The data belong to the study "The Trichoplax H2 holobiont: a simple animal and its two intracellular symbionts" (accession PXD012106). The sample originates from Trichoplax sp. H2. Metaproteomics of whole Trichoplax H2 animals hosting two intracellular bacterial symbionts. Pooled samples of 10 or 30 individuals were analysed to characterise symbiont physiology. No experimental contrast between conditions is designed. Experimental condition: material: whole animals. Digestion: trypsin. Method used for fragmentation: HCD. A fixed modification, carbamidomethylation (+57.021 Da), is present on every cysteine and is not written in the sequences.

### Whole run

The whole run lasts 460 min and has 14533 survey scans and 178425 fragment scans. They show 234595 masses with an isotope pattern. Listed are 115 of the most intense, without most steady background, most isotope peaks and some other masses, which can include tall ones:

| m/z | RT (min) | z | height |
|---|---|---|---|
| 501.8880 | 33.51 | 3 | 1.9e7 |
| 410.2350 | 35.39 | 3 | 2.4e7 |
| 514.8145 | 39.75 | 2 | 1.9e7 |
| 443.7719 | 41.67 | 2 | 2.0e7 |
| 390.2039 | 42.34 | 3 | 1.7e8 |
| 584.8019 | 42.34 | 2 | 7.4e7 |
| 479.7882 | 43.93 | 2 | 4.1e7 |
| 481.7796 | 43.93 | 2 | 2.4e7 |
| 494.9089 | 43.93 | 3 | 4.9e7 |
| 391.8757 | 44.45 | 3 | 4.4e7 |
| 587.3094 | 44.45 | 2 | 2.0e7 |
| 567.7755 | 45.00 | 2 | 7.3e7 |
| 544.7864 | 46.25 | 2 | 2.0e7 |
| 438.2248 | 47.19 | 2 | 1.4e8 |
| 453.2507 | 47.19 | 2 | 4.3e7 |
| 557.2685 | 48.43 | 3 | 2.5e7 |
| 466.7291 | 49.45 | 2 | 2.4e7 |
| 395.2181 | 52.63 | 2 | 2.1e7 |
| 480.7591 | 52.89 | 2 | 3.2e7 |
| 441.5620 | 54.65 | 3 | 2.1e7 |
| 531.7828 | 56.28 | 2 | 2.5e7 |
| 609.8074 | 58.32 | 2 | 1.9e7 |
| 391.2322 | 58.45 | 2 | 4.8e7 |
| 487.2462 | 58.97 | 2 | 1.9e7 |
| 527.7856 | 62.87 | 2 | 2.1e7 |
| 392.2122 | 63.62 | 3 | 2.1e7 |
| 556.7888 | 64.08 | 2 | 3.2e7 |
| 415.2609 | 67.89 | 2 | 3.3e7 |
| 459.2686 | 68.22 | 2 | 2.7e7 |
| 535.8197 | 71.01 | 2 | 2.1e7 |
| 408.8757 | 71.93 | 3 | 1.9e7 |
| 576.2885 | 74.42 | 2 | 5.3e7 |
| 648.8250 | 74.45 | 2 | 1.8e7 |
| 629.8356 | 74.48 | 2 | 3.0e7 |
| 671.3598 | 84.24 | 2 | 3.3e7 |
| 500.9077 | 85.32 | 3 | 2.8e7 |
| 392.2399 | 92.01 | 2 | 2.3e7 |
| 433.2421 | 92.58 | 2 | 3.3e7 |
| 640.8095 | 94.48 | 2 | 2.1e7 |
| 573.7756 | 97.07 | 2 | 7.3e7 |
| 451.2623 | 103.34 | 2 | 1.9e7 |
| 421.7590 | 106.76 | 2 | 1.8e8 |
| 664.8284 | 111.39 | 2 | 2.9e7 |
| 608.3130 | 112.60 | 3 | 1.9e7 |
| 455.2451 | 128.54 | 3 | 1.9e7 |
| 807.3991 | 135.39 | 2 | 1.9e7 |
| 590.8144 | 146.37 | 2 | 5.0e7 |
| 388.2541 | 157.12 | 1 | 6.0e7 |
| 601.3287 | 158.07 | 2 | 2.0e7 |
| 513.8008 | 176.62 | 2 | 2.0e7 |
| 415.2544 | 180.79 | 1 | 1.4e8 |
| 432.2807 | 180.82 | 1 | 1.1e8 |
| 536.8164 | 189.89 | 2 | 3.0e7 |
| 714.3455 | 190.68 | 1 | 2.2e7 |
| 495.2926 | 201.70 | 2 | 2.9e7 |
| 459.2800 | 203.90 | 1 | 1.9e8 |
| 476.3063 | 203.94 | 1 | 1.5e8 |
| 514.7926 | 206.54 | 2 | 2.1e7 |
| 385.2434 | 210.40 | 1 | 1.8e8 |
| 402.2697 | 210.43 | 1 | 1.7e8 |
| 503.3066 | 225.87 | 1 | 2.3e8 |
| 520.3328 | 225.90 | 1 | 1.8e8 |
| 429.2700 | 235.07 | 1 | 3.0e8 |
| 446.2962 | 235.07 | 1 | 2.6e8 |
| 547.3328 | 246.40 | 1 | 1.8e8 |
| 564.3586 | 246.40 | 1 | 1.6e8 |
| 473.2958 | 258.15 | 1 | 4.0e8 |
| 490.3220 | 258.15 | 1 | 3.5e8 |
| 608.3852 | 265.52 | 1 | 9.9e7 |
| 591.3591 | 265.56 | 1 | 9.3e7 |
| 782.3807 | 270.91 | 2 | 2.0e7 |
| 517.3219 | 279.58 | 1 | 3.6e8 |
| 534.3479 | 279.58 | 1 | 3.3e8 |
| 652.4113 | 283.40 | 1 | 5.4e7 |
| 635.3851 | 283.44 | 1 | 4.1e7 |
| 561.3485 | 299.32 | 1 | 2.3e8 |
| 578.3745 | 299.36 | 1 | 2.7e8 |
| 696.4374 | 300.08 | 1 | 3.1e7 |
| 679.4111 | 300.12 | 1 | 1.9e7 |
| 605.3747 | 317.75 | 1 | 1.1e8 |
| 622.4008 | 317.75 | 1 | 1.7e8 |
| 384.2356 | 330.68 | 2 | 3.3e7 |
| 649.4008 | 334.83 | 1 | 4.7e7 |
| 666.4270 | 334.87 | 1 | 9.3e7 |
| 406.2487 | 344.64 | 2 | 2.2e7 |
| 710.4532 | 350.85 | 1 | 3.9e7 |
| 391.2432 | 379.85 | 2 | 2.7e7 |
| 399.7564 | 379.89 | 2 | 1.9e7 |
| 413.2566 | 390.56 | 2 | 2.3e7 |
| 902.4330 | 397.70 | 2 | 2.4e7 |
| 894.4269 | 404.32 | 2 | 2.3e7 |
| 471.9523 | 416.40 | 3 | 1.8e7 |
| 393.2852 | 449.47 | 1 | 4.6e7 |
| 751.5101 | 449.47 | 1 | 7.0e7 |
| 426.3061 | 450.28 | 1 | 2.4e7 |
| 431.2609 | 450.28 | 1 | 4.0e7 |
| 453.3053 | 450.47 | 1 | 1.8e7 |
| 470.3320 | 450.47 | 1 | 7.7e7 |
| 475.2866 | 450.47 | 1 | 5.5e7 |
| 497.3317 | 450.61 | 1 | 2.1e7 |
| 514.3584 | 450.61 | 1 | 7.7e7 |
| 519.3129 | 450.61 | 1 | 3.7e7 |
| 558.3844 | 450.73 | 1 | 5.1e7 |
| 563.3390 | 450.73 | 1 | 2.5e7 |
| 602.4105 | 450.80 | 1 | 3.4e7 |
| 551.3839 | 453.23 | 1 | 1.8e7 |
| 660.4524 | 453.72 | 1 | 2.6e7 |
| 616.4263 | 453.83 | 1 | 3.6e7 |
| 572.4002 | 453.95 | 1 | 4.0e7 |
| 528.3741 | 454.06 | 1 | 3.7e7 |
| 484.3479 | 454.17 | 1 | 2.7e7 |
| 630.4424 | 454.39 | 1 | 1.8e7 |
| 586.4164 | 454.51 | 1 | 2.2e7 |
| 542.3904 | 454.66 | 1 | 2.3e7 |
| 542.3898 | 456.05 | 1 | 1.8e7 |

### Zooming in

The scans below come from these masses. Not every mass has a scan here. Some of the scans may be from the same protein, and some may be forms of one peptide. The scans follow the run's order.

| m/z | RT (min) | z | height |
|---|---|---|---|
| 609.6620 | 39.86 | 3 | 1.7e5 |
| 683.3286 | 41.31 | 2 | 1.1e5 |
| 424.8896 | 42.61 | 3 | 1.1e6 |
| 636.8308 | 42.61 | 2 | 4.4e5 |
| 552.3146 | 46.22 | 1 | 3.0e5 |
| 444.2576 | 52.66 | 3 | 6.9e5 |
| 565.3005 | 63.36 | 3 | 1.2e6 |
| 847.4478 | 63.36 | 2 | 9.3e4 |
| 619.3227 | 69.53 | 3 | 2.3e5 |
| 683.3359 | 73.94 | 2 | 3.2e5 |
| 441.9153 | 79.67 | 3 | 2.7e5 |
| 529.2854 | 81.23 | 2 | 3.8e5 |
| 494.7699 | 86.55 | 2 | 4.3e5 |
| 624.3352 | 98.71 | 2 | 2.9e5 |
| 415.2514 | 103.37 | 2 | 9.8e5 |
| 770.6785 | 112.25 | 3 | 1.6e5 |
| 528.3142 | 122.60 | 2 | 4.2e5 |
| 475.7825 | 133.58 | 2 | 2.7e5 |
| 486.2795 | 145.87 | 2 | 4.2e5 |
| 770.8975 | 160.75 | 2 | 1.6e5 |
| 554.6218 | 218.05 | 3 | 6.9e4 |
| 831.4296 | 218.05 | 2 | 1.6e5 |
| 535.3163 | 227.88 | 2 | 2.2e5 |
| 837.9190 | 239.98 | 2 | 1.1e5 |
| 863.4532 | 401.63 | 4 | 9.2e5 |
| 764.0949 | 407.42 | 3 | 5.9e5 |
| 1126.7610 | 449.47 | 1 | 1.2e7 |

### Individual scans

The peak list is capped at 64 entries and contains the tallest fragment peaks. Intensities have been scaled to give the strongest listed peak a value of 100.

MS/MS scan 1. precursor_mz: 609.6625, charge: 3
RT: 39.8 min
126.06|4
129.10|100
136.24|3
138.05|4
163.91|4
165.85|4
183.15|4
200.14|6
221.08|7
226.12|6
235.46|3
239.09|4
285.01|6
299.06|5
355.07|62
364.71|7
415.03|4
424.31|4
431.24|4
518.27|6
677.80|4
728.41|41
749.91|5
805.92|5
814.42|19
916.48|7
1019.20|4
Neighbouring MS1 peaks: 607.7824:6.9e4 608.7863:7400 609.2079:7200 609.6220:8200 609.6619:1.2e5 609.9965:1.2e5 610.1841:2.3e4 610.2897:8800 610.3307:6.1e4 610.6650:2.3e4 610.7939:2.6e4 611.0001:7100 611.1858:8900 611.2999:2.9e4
Candidates, best first:
* AKETKPQQSTPLSQQR [probable]
Source protein: Calponin-homology (CH) domain-containing protein (TRIADDRAFT_58054, B3S2K1, Trichoplax adhaerens)
Peak identities: 200.14: b_2 | 364.71: y_6²⁺ | 431.24: y_3 | 518.27: y_4 | 728.41: y_6 | 749.91: y_13²⁺ | 805.92: y_14-NH3²⁺ | 814.42: y_14²⁺ | 916.48: y_8

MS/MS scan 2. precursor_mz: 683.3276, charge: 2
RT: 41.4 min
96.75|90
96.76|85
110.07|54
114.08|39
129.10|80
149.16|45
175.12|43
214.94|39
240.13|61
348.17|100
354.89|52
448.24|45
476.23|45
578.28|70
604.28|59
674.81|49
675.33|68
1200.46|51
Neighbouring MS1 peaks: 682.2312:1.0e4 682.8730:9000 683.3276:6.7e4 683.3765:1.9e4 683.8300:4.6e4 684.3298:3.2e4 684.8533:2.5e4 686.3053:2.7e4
Candidates, best first:
* [Gln->pyro-Glu]-QVHQQAQDTTAR [likely]
Source protein: Calponin-homology (CH) domain-containing protein (TRIADDRAFT_58054, B3S2K1, Trichoplax adhaerens), if the peptide is right
Peak identities: 110.07: immonium H | 175.12: y_1 | 348.17: b_3 | 476.23: b_4 | 578.28: y_10²⁺ | 604.28: b_5 | 674.81: precursor-NH3²⁺ | 675.33: b_6

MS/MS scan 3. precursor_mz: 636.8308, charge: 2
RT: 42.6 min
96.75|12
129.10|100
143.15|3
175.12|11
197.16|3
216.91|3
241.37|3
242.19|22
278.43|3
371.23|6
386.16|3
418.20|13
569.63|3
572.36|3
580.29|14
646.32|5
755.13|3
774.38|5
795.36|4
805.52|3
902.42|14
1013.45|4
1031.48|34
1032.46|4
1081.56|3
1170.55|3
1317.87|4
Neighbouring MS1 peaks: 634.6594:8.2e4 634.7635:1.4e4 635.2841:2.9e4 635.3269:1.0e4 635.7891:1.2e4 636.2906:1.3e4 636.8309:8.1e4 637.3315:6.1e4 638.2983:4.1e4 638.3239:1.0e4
Candidates, best first:
* LKEQQLDNER [confident]
Source protein: Calponin-homology (CH) domain-containing protein (TRIADDRAFT_58054, B3S2K1, Trichoplax adhaerens)
Peak identities: 175.12: y_1 | 242.19: b_2 | 371.23: b_3 | 418.20: y_3 | 580.29: y_9²⁺ | 646.32: y_5 | 774.38: y_6 | 902.42: y_7 | 1031.48: y_8

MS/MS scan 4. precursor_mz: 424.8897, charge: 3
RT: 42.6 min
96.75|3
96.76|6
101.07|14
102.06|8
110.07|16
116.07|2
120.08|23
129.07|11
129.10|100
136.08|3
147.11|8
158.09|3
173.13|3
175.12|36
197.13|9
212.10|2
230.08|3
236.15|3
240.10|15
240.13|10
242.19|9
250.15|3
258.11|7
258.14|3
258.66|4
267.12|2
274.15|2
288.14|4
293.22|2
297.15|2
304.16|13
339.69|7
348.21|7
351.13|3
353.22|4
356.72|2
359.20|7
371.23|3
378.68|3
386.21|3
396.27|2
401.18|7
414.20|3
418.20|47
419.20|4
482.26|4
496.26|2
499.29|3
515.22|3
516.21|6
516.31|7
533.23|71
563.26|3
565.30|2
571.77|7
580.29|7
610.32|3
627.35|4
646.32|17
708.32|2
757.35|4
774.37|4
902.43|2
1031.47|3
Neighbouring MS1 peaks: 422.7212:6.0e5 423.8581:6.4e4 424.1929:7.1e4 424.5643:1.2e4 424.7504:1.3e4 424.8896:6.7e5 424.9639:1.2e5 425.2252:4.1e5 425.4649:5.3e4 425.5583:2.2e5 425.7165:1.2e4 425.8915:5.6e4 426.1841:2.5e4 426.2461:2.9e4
The same neutral mass as scan 3, in a different charge state and at about the same time. Recurring here: scan 3's b_3, y_1, y_3, y_5, y_6, y_7, y_8 and y_9²⁺.
Candidates, best first:
* LKEQQLDNER [confident]
Source protein: Calponin-homology (CH) domain-containing protein (TRIADDRAFT_58054, B3S2K1, Trichoplax adhaerens)
Peak identities: 101.07: immonium Q | 102.06: immonium E | 158.09: y_1-NH3 | 175.12: y_1 | 230.08: internal DN | 240.10: internal EQ-H2O | 240.13: internal KE-H2O | 242.19: b_2 | 250.15: b_4²⁺ | 258.11: internal EQ | 258.14: internal KE | 267.12: y_4²⁺ | 304.16: y_2 | 353.22: b_3-H2O | 371.23: b_3 | 378.68: y_6-H2O²⁺ | 386.21: internal KEQ | 401.18: y_3-NH3 | 418.20: y_3 | 482.26: b_4-NH3 | 499.29: b_4 | 515.22: y_4-H2O | 533.23: y_4 | 571.77: y_9-NH3²⁺ | 580.29: y_9²⁺ | 610.32: b_5-NH3 | 627.35: b_5 | 646.32: y_5 | 757.35: y_6-NH3 | 774.37: y_6 | 902.43: y_7 | 1031.47: y_8

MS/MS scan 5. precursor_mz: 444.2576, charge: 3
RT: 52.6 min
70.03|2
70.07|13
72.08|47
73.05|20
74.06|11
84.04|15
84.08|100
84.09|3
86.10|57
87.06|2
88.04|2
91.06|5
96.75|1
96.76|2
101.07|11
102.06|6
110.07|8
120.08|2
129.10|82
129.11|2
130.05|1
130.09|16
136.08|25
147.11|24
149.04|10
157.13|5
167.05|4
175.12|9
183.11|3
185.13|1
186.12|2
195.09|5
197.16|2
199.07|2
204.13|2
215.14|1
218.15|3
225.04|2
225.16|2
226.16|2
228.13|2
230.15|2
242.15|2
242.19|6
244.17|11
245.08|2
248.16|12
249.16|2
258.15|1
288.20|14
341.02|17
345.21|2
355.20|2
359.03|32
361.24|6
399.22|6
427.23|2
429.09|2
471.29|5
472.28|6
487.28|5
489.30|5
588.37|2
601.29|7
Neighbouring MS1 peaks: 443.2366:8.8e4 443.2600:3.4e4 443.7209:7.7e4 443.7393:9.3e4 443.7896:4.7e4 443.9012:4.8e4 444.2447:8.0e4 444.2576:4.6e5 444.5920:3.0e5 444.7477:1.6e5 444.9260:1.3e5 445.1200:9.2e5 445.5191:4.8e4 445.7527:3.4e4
Candidates, best first:
* KLKEDEVQLTK [confident]
Source protein: Calponin-homology (CH) domain-containing protein (TRIADDRAFT_58054, B3S2K1, Trichoplax adhaerens)
Peak identities: 72.08: immonium V | 74.06: y_1²⁺ | 84.04: immonium E-H2O | 84.08: immonium K-NH3 | 86.10: immonium L/I | 88.04: immonium D | 101.07: immonium Q | 102.06: immonium E | 129.10: y_1-H2O | 130.09: y_1-NH3 | 147.11: y_1 | 225.16: b_2-NH3 | 230.15: y_2-H2O | 242.19: b_2 | 248.16: y_2 | 361.24: y_3 | 471.29: y_4-H2O | 472.28: y_4-NH3 | 489.30: y_4 | 588.37: y_5

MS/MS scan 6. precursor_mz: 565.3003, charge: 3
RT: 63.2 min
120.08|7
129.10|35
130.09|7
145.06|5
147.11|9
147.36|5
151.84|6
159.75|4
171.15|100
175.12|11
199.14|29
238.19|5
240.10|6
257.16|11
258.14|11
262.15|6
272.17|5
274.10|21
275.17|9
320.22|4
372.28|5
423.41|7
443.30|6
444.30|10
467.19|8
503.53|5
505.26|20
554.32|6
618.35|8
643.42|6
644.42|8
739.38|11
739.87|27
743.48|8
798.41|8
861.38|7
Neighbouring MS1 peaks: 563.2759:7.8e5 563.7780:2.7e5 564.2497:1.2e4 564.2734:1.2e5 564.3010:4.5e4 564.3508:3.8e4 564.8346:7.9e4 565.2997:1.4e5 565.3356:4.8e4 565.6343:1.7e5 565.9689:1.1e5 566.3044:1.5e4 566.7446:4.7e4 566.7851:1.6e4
Candidates, best first:
* VVQQQHDQLLTEQK [probable]
Source protein: Calponin-homology (CH) domain-containing protein (TRIADDRAFT_58054, B3S2K1, Trichoplax adhaerens)
Peak identities: 129.10: y_1-H2O | 130.09: y_1-NH3 | 147.11: y_1 | 171.15: a_2 | 199.14: b_2 | 257.16: y_2-H2O | 258.14: y_2-NH3 | 275.17: y_2 | 505.26: y_4 | 618.35: y_5 | 739.38: y_12-H2O²⁺ | 739.87: y_12-NH3²⁺

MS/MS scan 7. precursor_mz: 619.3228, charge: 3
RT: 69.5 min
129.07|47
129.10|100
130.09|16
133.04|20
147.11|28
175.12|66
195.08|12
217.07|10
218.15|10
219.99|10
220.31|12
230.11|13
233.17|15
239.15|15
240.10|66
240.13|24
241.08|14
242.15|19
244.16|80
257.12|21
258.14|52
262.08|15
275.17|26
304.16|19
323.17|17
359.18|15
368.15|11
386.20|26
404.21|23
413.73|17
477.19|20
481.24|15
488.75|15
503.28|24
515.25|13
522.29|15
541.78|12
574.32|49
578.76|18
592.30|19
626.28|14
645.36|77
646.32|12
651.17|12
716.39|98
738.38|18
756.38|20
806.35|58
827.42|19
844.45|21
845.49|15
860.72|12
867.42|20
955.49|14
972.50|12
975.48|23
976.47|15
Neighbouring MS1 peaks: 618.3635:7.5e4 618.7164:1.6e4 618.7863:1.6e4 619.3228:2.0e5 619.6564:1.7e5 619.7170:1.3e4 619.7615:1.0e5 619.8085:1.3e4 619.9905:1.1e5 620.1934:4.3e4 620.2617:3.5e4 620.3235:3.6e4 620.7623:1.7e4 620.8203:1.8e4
Candidates, best first:
* QKEEQLQQQAAAVEQK [confident]
Source protein: Calponin-homology (CH) domain-containing protein (TRIADDRAFT_58054, B3S2K1, Trichoplax adhaerens)
Peak identities: 129.10: y_1-H2O | 130.09: y_1-NH3 | 147.11: y_1 | 239.15: b_2-H2O | 240.13: b_2-NH3 | 242.15: internal QL | 257.12: internal QQ | 258.14: y_2-NH3 | 275.17: y_2 | 386.20: b_3 | 404.21: y_3 | 413.73: y_8-H2O²⁺ | 503.28: y_4 | 515.25: b_4 | 541.78: y_10-H2O²⁺ | 574.32: y_5 | 626.28: b_5-NH3 | 645.36: y_6 | 716.39: y_7 | 738.38: b_6-H2O | 756.38: b_6 | 827.42: y_8-NH3 | 844.45: y_8 | 867.42: b_7-NH3 | 955.49: y_9-NH3 | 972.50: y_9

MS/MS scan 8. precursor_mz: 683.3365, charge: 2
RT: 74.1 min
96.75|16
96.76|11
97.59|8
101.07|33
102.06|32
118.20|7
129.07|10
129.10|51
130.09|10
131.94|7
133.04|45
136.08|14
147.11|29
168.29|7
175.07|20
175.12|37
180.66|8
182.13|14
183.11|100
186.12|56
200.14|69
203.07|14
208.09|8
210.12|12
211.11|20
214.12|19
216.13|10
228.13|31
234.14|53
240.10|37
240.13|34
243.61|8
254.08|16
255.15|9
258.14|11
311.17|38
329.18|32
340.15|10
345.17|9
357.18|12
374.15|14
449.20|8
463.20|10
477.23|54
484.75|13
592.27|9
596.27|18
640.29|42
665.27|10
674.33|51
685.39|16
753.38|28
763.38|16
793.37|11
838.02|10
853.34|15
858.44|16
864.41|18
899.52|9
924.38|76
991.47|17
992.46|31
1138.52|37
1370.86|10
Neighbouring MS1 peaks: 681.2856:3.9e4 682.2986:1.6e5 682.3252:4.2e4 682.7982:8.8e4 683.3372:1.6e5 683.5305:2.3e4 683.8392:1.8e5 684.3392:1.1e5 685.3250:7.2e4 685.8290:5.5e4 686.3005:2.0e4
Candidates, best first:
* QVEQQLYNESK [confident]
Source protein: Calponin-homology (CH) domain-containing protein (TRIADDRAFT_58054, B3S2K1, Trichoplax adhaerens)
Peak identities: 101.07: a_1 | 102.06: immonium E | 129.10: y_1-H2O | 130.09: y_1-NH3 | 136.08: immonium Y | 147.11: y_1 | 200.14: a_2 | 210.12: b_2-H2O | 211.11: b_2-NH3 | 216.13: y_2-H2O | 228.13: b_2 | 234.14: y_2 | 329.18: a_3 | 340.15: b_3-NH3 | 345.17: y_3-H2O | 357.18: b_3 | 477.23: y_4 | 596.27: b_5-NH3 | 640.29: y_5 | 674.33: precursor-H2O²⁺ | 753.38: y_6 | 864.41: y_7-NH3 | 992.46: y_8-NH3

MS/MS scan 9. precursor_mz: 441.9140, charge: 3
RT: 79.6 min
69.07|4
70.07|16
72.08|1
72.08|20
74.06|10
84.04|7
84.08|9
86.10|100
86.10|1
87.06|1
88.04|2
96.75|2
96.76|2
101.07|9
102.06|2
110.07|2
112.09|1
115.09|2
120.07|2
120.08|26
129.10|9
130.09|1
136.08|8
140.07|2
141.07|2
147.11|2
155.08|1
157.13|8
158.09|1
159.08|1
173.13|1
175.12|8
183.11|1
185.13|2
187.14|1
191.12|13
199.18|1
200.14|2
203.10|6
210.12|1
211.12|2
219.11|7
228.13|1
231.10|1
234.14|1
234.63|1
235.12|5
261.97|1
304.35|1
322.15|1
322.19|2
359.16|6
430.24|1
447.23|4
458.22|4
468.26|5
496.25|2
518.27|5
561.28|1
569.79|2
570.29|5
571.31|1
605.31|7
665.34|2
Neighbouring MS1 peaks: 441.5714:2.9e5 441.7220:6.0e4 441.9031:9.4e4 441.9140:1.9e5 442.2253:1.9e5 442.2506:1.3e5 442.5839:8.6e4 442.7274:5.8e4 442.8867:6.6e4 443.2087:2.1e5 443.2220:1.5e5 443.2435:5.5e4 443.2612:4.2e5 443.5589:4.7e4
Candidates, best first:
* TEQVIITAPHSK [confident]
Source protein: SSD domain-containing protein (TRIADDRAFT_28666, B3S409, Trichoplax adhaerens)
Peak identities: 70.07: immonium P | 72.08: immonium V | 74.06: y_1²⁺ | 84.04: immonium E-H2O | 84.08: immonium K-NH3 | 86.10: immonium L/I | 101.07: immonium Q | 102.06: immonium E | 110.07: immonium H | 129.10: y_1-H2O | 130.09: y_1-NH3 | 147.11: y_1 | 200.14: internal QV-CO | 203.10: a_2 | 228.13: internal QV | 231.10: b_2 | 234.14: y_2 | 234.63: y_4²⁺ | 235.12: internal PH | 359.16: b_3 | 458.22: b_4 | 468.26: y_4 | 571.31: b_5

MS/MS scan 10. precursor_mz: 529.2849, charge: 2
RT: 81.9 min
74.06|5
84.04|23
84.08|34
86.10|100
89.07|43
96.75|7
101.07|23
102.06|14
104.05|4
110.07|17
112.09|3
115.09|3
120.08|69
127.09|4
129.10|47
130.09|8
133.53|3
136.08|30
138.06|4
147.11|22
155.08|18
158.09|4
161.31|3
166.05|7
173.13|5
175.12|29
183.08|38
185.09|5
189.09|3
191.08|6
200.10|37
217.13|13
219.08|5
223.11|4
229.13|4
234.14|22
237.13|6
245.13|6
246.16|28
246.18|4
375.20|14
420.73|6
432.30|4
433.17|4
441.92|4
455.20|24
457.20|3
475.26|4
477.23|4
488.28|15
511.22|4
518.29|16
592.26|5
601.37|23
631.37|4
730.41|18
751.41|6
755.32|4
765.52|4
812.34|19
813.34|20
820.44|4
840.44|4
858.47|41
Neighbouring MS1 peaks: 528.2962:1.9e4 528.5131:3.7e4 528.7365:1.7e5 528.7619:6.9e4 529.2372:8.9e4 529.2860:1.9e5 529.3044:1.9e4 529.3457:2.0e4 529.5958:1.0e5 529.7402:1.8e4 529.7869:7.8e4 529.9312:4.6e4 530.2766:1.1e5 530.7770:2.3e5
Candidates, best first:
* AQQELLEAR [confident]
Source protein: Calponin-homology (CH) domain-containing protein (TRIADDRAFT_58054, B3S2K1, Trichoplax adhaerens)
Peak identities: 84.04: immonium E-H2O | 86.10: immonium L/I | 101.07: immonium Q | 102.06: immonium E | 112.09: immonium R-NH3 | 158.09: y_1-NH3 | 175.12: y_1 | 183.08: b_2-NH3 | 200.10: b_2 | 229.13: y_2-NH3 | 246.16: y_2 | 375.20: y_3 | 420.73: y_7-H2O²⁺ | 457.20: b_4 | 488.28: y_4 | 601.37: y_5 | 730.41: y_6 | 858.47: y_7

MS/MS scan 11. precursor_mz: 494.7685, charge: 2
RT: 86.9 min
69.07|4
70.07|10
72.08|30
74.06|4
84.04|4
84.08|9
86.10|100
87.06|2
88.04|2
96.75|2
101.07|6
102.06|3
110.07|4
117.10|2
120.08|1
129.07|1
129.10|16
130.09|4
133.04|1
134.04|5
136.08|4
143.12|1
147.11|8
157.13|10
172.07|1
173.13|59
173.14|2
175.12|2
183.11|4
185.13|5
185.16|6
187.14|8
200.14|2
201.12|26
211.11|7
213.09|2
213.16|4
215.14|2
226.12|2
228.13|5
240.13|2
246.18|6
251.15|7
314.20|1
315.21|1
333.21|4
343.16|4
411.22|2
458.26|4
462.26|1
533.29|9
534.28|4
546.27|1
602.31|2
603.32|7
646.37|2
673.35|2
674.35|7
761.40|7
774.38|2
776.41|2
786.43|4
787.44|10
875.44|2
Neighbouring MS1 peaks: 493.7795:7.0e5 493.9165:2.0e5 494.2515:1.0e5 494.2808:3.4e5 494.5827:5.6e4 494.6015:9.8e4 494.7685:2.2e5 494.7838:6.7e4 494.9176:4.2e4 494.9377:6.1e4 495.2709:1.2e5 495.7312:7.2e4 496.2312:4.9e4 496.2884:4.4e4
Candidates, best first:
* INDLAESVK [confident]
Source protein: Calponin-homology (CH) domain-containing protein (TRIADDRAFT_58054, B3S2K1, Trichoplax adhaerens)
Peak identities: 72.08: immonium V | 84.04: immonium E-H2O | 84.08: immonium K-NH3 | 86.10: immonium L/I | 87.06: immonium N | 88.04: immonium D | 102.06: immonium E | 129.10: y_1-H2O | 130.09: y_1-NH3 | 147.11: y_1 | 157.13: internal LA-CO | 185.13: internal LA | 200.14: a_2 | 211.11: b_2-NH3 | 228.13: b_2 | 246.18: y_2 | 333.21: y_3 | 343.16: b_3 | 462.26: y_4 | 533.29: y_5 | 646.37: y_6 | 761.40: y_7 | 875.44: y_8

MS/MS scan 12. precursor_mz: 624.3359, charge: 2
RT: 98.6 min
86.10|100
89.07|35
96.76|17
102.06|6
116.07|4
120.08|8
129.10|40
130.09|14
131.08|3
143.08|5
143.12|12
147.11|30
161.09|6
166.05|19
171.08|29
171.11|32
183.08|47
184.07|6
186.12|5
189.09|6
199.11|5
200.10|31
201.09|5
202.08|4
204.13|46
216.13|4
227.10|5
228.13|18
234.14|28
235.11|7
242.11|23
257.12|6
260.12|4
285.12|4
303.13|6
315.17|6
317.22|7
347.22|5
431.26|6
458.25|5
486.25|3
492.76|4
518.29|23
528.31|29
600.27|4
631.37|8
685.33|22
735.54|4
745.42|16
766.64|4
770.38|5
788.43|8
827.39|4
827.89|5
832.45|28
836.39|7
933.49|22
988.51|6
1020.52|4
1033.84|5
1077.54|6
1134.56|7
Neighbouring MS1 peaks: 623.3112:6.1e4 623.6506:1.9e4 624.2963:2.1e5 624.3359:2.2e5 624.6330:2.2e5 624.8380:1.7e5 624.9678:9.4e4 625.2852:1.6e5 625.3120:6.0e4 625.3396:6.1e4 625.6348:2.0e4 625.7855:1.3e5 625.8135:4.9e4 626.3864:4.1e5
Candidates, best first:
* LGGSTSNLSNIGK [confident]
Source protein: Calponin-homology (CH) domain-containing protein (TRIADDRAFT_58054, B3S2K1, Trichoplax adhaerens)
Peak identities: 86.10: immonium L/I | 129.10: y_1-H2O | 130.09: y_1-NH3 | 143.12: a_2 | 147.11: y_1 | 161.09: internal ST-CO | 171.08: internal ST-H2O | 171.11: b_2 | 184.07: internal SN-H2O | 186.12: y_2-H2O | 189.09: internal ST | 202.08: internal SN | 204.13: y_2 | 228.13: b_3 | 285.12: internal TSN-H2O | 303.13: internal TSN | 315.17: b_4 | 317.22: y_3 | 431.26: y_4 | 458.25: y_9-H2O²⁺ | 518.29: y_5 | 600.27: b_7-NH3 | 631.37: y_6 | 745.42: y_7 | 832.45: y_8 | 933.49: y_9 | 1020.52: y_10 | 1077.54: y_11 | 1134.56: y_12

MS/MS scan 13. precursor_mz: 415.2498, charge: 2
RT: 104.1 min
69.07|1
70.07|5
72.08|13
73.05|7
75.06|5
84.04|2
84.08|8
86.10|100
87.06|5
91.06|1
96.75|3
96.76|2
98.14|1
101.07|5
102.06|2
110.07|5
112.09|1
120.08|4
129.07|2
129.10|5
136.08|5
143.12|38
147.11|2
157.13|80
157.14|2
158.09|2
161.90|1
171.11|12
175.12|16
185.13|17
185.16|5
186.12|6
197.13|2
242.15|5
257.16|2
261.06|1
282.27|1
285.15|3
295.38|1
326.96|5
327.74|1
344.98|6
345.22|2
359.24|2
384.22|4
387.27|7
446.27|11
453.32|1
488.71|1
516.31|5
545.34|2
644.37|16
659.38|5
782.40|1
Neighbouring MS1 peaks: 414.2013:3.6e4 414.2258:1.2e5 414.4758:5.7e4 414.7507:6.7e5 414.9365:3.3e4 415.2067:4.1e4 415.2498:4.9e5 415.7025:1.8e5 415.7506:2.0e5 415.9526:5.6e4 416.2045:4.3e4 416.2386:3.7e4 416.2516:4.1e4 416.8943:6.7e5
Candidates, best first:
* GINVTGIR [possible]
Source protein: Calponin-homology (CH) domain-containing protein (TRIADDRAFT_58054, B3S2K1, Trichoplax adhaerens), if the peptide is right
Peak identities: 72.08: immonium V | 86.10: immonium L/I | 87.06: immonium N | 112.09: immonium R-NH3 | 143.12: a_2 | 158.09: y_1-NH3 | 171.11: b_2 | 175.12: y_1 | 257.16: a_3 | 285.15: b_3 | 345.22: y_3 | 384.22: b_4 | 446.27: y_4 | 545.34: y_5 | 659.38: y_6

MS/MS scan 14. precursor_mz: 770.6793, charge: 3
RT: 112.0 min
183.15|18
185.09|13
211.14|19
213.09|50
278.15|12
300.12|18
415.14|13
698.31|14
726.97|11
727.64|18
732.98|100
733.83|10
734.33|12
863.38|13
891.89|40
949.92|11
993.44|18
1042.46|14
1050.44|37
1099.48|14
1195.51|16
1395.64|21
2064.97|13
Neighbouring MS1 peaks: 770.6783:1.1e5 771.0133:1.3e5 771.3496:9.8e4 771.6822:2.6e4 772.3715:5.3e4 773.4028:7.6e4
Candidates, best first:
* LPDSDGSTAASIEQDKQECMK [probable]
Source protein: Calponin-homology (CH) domain-containing protein (TRIADDRAFT_58054, B3S2K1, Trichoplax adhaerens)
Peak identities: 183.15: a_2 | 211.14: b_2 | 278.15: y_2 | 300.12: internal PDS | 415.14: internal PDSD | 698.31: y_11²⁺ | 732.98: y_20³⁺ | 733.83: y_12²⁺ | 734.33: y_12²⁺ iso1 | 863.38: y_15²⁺ | 891.89: y_16²⁺ | 1050.44: y_19²⁺ | 1195.51: y_9 | 1395.64: y_11

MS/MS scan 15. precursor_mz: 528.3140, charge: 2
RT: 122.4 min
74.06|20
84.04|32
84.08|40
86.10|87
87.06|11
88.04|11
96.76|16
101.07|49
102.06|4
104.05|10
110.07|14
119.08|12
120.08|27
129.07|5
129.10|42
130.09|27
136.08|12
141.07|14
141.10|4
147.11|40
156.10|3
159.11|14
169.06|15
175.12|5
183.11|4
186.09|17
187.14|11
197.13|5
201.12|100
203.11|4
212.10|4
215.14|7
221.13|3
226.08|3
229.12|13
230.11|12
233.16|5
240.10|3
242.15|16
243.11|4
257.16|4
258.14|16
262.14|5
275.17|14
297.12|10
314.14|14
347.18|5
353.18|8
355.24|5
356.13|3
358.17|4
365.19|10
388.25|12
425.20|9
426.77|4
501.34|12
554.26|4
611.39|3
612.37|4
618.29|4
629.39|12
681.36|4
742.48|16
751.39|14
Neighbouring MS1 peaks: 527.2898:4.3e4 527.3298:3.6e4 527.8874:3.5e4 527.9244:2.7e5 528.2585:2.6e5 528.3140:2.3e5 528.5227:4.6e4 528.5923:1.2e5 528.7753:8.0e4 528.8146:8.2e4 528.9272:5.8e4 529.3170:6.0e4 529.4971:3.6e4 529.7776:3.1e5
Candidates, best first:
* ANQLQLLQK [confident]
Source protein: Calponin-homology (CH) domain-containing protein (TRIADDRAFT_58054, B3S2K1, Trichoplax adhaerens)
Peak identities: 84.04: immonium Q-NH3 | 84.08: immonium K-NH3 | 86.10: immonium L/I | 87.06: immonium N | 101.07: immonium Q | 129.10: y_1-H2O | 130.09: y_1-NH3 | 147.11: y_1 | 169.06: b_2-NH3 | 186.09: b_2 | 257.16: y_2-H2O | 258.14: y_2-NH3 | 275.17: y_2 | 297.12: b_3-NH3 | 314.14: b_3 | 355.24: internal LQL | 388.25: y_3 | 501.34: y_4 | 612.37: y_5-NH3 | 629.39: y_5 | 742.48: y_6

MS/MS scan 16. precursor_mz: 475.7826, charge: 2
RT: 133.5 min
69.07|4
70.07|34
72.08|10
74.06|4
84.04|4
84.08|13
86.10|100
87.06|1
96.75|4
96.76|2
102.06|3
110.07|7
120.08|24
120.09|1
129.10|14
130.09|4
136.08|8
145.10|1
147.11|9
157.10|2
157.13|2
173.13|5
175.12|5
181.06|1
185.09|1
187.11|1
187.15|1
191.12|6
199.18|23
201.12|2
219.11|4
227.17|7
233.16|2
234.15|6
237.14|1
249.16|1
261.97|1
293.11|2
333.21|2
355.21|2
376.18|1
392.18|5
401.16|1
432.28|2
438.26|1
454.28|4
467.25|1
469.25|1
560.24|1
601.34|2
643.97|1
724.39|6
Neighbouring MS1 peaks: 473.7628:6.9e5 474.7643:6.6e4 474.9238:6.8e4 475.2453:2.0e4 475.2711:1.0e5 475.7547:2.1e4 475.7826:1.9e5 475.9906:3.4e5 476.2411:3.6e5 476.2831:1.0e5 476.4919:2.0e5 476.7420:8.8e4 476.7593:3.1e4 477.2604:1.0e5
Candidates, best first:
* ILYEVVSK [confident]
Source protein: Calponin-homology (CH) domain-containing protein (TRIADDRAFT_58054, B3S2K1, Trichoplax adhaerens)
Peak identities: 72.08: immonium V | 84.04: immonium E-H2O | 84.08: immonium K-NH3 | 86.10: immonium L/I | 102.06: immonium E | 129.10: y_1-H2O | 130.09: y_1-NH3 | 136.08: immonium Y | 147.11: y_1 | 187.11: internal VS | 199.18: a_2 | 227.17: b_2 | 234.15: y_2 | 293.11: internal YE | 333.21: y_3 | 392.18: internal YEV | 432.28: y_4 | 724.39: y_6

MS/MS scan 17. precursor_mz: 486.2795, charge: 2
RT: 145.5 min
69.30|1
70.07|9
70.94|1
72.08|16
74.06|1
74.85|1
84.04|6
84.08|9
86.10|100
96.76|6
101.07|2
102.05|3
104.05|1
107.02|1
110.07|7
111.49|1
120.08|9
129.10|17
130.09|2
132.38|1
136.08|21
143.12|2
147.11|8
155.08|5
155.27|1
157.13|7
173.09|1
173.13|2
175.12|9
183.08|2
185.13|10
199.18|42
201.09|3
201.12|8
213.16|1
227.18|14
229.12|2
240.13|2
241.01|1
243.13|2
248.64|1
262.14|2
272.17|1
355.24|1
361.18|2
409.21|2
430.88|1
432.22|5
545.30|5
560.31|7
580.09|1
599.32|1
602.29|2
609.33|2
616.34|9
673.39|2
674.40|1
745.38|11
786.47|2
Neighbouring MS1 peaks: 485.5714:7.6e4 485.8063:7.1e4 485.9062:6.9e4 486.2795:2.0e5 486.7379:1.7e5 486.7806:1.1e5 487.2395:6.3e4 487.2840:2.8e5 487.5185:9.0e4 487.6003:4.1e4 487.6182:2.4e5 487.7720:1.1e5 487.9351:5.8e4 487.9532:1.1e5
Candidates, best first:
* LLEALAGER [confident]
Source protein: Calponin-homology (CH) domain-containing protein (TRIADDRAFT_58054, B3S2K1, Trichoplax adhaerens)
Peak identities: 84.04: immonium E-H2O | 86.10: immonium L/I | 102.05: immonium E | 157.13: internal AL-CO | 173.09: internal EA-CO | 175.12: y_1 | 183.08: internal EA-H2O | 185.13: internal AL | 199.18: a_2 | 201.09: internal EA | 227.18: b_2 | 243.13: internal LE | 361.18: y_3 | 432.22: y_4 | 545.30: y_5 | 616.34: y_6 | 745.38: y_7

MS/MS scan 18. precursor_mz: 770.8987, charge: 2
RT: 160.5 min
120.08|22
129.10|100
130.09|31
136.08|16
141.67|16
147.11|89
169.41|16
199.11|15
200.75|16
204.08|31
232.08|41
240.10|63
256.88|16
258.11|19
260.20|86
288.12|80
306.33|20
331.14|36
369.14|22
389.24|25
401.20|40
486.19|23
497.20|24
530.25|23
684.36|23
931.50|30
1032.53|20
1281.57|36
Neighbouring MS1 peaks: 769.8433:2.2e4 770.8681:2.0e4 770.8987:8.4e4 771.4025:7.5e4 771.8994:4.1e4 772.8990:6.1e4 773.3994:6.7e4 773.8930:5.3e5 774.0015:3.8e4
Candidates, best first:
* [Gln->pyro-Glu]-QQEQLGEKDLELK [confident]
Source protein: Calponin-homology (CH) domain-containing protein (TRIADDRAFT_58054, B3S2K1, Trichoplax adhaerens)
Peak identities: 129.10: y_1-H2O | 130.09: y_1-NH3 | 147.11: y_1 | 240.10: b_2 | 258.11: internal QE | 260.20: y_2 | 369.14: b_3 | 389.24: y_3 | 497.20: b_4 | 931.50: y_8 | 1281.57: b_11

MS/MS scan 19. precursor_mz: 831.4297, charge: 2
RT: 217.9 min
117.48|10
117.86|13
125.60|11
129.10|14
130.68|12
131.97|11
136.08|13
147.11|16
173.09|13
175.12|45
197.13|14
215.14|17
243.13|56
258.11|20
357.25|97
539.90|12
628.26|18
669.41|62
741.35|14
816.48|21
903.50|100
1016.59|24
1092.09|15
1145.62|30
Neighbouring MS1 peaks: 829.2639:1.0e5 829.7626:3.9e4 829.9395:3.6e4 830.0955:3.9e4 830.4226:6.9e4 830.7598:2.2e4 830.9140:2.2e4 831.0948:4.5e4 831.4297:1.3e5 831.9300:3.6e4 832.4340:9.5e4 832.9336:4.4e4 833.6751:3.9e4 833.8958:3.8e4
Candidates, best first:
* EGTTQEISFGPVLQR [probable]
Source protein: SSD domain-containing protein (TRIADDRAFT_28666, B3S409, Trichoplax adhaerens)
Peak identities: 175.12: y_1 | 197.13: internal PV | 215.14: internal EI-CO | 243.13: internal EI | 258.11: internal QE | 628.26: b_6-H2O | 669.41: y_6 | 741.35: b_7-H2O | 816.48: y_7 | 903.50: y_8 | 1016.59: y_9 | 1145.62: y_10

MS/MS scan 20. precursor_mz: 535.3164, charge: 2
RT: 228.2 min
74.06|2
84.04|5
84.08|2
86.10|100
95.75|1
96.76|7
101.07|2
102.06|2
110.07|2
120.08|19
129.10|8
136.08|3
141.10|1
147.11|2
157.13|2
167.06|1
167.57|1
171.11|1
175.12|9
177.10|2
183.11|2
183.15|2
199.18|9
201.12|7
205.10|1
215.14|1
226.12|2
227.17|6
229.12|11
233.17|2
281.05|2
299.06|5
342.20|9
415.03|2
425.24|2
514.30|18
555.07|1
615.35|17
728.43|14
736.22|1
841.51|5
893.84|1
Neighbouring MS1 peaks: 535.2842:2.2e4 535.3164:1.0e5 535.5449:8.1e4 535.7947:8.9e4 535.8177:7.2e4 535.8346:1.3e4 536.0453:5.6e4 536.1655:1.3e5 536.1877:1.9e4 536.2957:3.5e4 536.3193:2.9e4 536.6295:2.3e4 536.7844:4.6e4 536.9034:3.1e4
Candidates, best first:
* LDILTPIER [confident]
Source protein: Calponin-homology (CH) domain-containing protein (TRIADDRAFT_58054, B3S2K1, Trichoplax adhaerens)
Peak identities: 74.06: immonium T | 84.04: immonium E-H2O | 86.10: immonium L/I | 102.06: immonium E | 175.12: y_1 | 199.18: internal IL-CO | 201.12: a_2 | 215.14: internal LT | 227.17: internal IL | 229.12: b_2 | 342.20: b_3 | 514.30: y_4 | 615.35: y_5 | 728.43: y_6 | 841.51: y_7

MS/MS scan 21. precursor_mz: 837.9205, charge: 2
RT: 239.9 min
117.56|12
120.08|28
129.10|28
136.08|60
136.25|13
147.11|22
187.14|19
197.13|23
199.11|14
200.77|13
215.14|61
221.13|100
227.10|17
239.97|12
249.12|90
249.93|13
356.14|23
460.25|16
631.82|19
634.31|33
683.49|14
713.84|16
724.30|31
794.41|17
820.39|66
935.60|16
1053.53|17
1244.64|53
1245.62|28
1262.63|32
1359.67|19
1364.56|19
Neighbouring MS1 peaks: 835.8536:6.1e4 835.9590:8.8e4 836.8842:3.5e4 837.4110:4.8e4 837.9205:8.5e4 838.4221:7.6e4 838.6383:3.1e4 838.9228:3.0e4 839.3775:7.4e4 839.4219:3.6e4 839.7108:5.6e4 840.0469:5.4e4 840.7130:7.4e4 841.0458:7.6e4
Candidates, best first:
* ITTDPVDLWSSPTSR [probable]
Source protein: SSD domain-containing protein (TRIADDRAFT_28666, B3S409, Trichoplax adhaerens)
Peak identities: 187.14: a_2 | 197.13: b_2-H2O | 215.14: b_2 | 460.25: y_4 | 634.31: y_6 | 820.39: y_7

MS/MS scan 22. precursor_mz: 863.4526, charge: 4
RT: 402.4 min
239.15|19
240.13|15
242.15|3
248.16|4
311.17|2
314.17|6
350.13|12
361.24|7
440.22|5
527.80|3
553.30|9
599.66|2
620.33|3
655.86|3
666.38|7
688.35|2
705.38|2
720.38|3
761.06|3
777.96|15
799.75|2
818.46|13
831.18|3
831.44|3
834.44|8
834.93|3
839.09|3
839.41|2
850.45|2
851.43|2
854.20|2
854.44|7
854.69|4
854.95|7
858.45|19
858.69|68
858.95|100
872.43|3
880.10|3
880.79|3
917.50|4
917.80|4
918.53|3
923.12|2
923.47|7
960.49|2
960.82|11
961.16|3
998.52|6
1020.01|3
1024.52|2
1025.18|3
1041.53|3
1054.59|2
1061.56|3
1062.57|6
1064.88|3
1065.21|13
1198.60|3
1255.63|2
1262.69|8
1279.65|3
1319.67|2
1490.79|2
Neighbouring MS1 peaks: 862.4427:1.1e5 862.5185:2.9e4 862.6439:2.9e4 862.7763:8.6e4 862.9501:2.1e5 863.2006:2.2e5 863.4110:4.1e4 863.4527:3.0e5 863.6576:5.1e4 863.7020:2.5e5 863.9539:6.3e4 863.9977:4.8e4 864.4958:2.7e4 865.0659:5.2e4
Candidates, best first: no reliable match

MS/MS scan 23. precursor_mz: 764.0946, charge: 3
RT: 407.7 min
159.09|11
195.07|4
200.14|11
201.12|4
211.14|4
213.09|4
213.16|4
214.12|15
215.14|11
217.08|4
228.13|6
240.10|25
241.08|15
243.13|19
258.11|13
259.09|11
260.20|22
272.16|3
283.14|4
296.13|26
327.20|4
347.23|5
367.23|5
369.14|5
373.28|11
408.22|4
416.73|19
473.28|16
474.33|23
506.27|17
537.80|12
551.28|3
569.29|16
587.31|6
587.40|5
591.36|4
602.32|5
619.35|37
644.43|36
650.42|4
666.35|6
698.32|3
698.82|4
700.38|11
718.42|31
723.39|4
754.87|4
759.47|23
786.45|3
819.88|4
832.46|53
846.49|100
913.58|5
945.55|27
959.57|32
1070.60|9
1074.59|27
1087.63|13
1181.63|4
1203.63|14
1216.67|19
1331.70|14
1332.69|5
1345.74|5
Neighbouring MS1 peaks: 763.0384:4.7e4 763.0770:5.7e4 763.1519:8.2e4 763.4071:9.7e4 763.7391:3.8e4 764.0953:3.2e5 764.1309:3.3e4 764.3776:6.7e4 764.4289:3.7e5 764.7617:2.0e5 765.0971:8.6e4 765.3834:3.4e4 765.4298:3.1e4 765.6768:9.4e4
Candidates, best first:
* TGHPLIVNLEEQLSDGLTLIK [confident]
Source protein: Calponin-homology (CH) domain-containing protein (TRIADDRAFT_58054, B3S2K1, Trichoplax adhaerens)
Peak identities: 200.14: internal NL-CO | 201.12: internal LS | 211.14: internal PL | 213.16: internal IV | 214.12: internal VN | 215.14: internal LT | 228.13: internal NL | 240.10: internal EQ-H2O | 241.08: internal EE-H2O | 243.13: internal LE | 258.11: internal EQ | 259.09: internal EE | 260.20: y_2 | 272.16: internal GLT | 296.13: b_3 | 327.20: internal IVN | 373.28: y_3 | 408.22: b_8-NH3²⁺ | 416.73: b_8²⁺ | 473.28: b_9²⁺ | 474.33: y_4 | 506.27: b_5 | 537.80: b_10²⁺ | 587.40: y_5 | 591.36: a_6 | 602.32: b_11²⁺ | 619.35: b_6 | 644.43: y_6 | 666.35: b_12²⁺ | 718.42: b_7 | 759.47: y_7 | 832.46: b_8 | 846.49: y_8 | 945.55: b_9 | 959.57: y_9 | 1070.60: y_10-NH3 | 1074.59: b_10 | 1087.63: y_10 | 1203.63: b_11 | 1216.67: y_11 | 1331.70: b_12

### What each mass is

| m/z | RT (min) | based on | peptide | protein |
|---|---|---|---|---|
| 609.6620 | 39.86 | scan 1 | AKETKPQQSTPLSQQR | Calponin-homology (CH) domain-containing protein (B3S2K1) |
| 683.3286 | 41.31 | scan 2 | [Gln->pyro-Glu]-QVHQQAQDTTAR (uncertain) | Calponin-homology (CH) domain-containing protein (B3S2K1), if the peptide is right |
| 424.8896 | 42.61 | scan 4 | LKEQQLDNER | Calponin-homology (CH) domain-containing protein (B3S2K1) |
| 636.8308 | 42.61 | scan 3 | LKEQQLDNER | Calponin-homology (CH) domain-containing protein (B3S2K1) |
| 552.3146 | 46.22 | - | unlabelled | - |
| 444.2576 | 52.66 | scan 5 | KLKEDEVQLTK | Calponin-homology (CH) domain-containing protein (B3S2K1) |
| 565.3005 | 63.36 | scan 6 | VVQQQHDQLLTEQK | Calponin-homology (CH) domain-containing protein (B3S2K1) |
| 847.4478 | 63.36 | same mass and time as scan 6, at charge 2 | VVQQQHDQLLTEQK | Calponin-homology (CH) domain-containing protein (B3S2K1) |
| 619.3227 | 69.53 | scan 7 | QKEEQLQQQAAAVEQK | Calponin-homology (CH) domain-containing protein (B3S2K1) |
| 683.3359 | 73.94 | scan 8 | QVEQQLYNESK | Calponin-homology (CH) domain-containing protein (B3S2K1) |
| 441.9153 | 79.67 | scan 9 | TEQVIITAPHSK | SSD domain-containing protein (B3S409) |
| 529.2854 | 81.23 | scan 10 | AQQELLEAR | Calponin-homology (CH) domain-containing protein (B3S2K1) |
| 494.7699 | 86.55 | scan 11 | INDLAESVK | Calponin-homology (CH) domain-containing protein (B3S2K1) |
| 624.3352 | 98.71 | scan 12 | LGGSTSNLSNIGK | Calponin-homology (CH) domain-containing protein (B3S2K1) |
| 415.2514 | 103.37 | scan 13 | GINVTGIR (uncertain) | Calponin-homology (CH) domain-containing protein (B3S2K1), if the peptide is right |
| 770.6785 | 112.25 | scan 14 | LPDSDGSTAASIEQDKQECMK | Calponin-homology (CH) domain-containing protein (B3S2K1) |
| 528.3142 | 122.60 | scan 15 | ANQLQLLQK | Calponin-homology (CH) domain-containing protein (B3S2K1) |
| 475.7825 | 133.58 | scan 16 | ILYEVVSK | Calponin-homology (CH) domain-containing protein (B3S2K1) |
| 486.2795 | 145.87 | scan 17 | LLEALAGER | Calponin-homology (CH) domain-containing protein (B3S2K1) |
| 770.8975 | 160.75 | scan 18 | [Gln->pyro-Glu]-QQEQLGEKDLELK | Calponin-homology (CH) domain-containing protein (B3S2K1) |
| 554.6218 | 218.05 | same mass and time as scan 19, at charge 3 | EGTTQEISFGPVLQR | SSD domain-containing protein (B3S409) |
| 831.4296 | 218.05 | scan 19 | EGTTQEISFGPVLQR | SSD domain-containing protein (B3S409) |
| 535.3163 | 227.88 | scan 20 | LDILTPIER | Calponin-homology (CH) domain-containing protein (B3S2K1) |
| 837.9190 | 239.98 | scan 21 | ITTDPVDLWSSPTSR | SSD domain-containing protein (B3S409) |
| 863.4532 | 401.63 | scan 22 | unlabelled | - |
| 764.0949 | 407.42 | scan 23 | TGHPLIVNLEEQLSDGLTLIK | Calponin-homology (CH) domain-containing protein (B3S2K1) |
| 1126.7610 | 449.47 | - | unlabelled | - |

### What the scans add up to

- Scans 1, 3, 4, 5, 6, 7, 8, 10, 11, 12, 14, 15, 16, 17, 18, 20 and 23: 16 peptides of Calponin-homology (CH) domain-containing protein (TRIADDRAFT_58054, B3S2K1, Trichoplax adhaerens). These scans cover residues 50-70, 79-108, 258-265, 276-284, 356-366, 378-386, 418-428, 538-550, 569-593, 613-621, 680-693, 711-720, 961-973 and 1097-1112 of its 1149 residues. Scans 2 and 13 may belong here too.
- Scans 9, 19 and 21: 3 peptides of SSD domain-containing protein (TRIADDRAFT_28666, B3S409, Trichoplax adhaerens). These scans cover residues 319-333, 351-362 and 370-384 of its 1218 residues.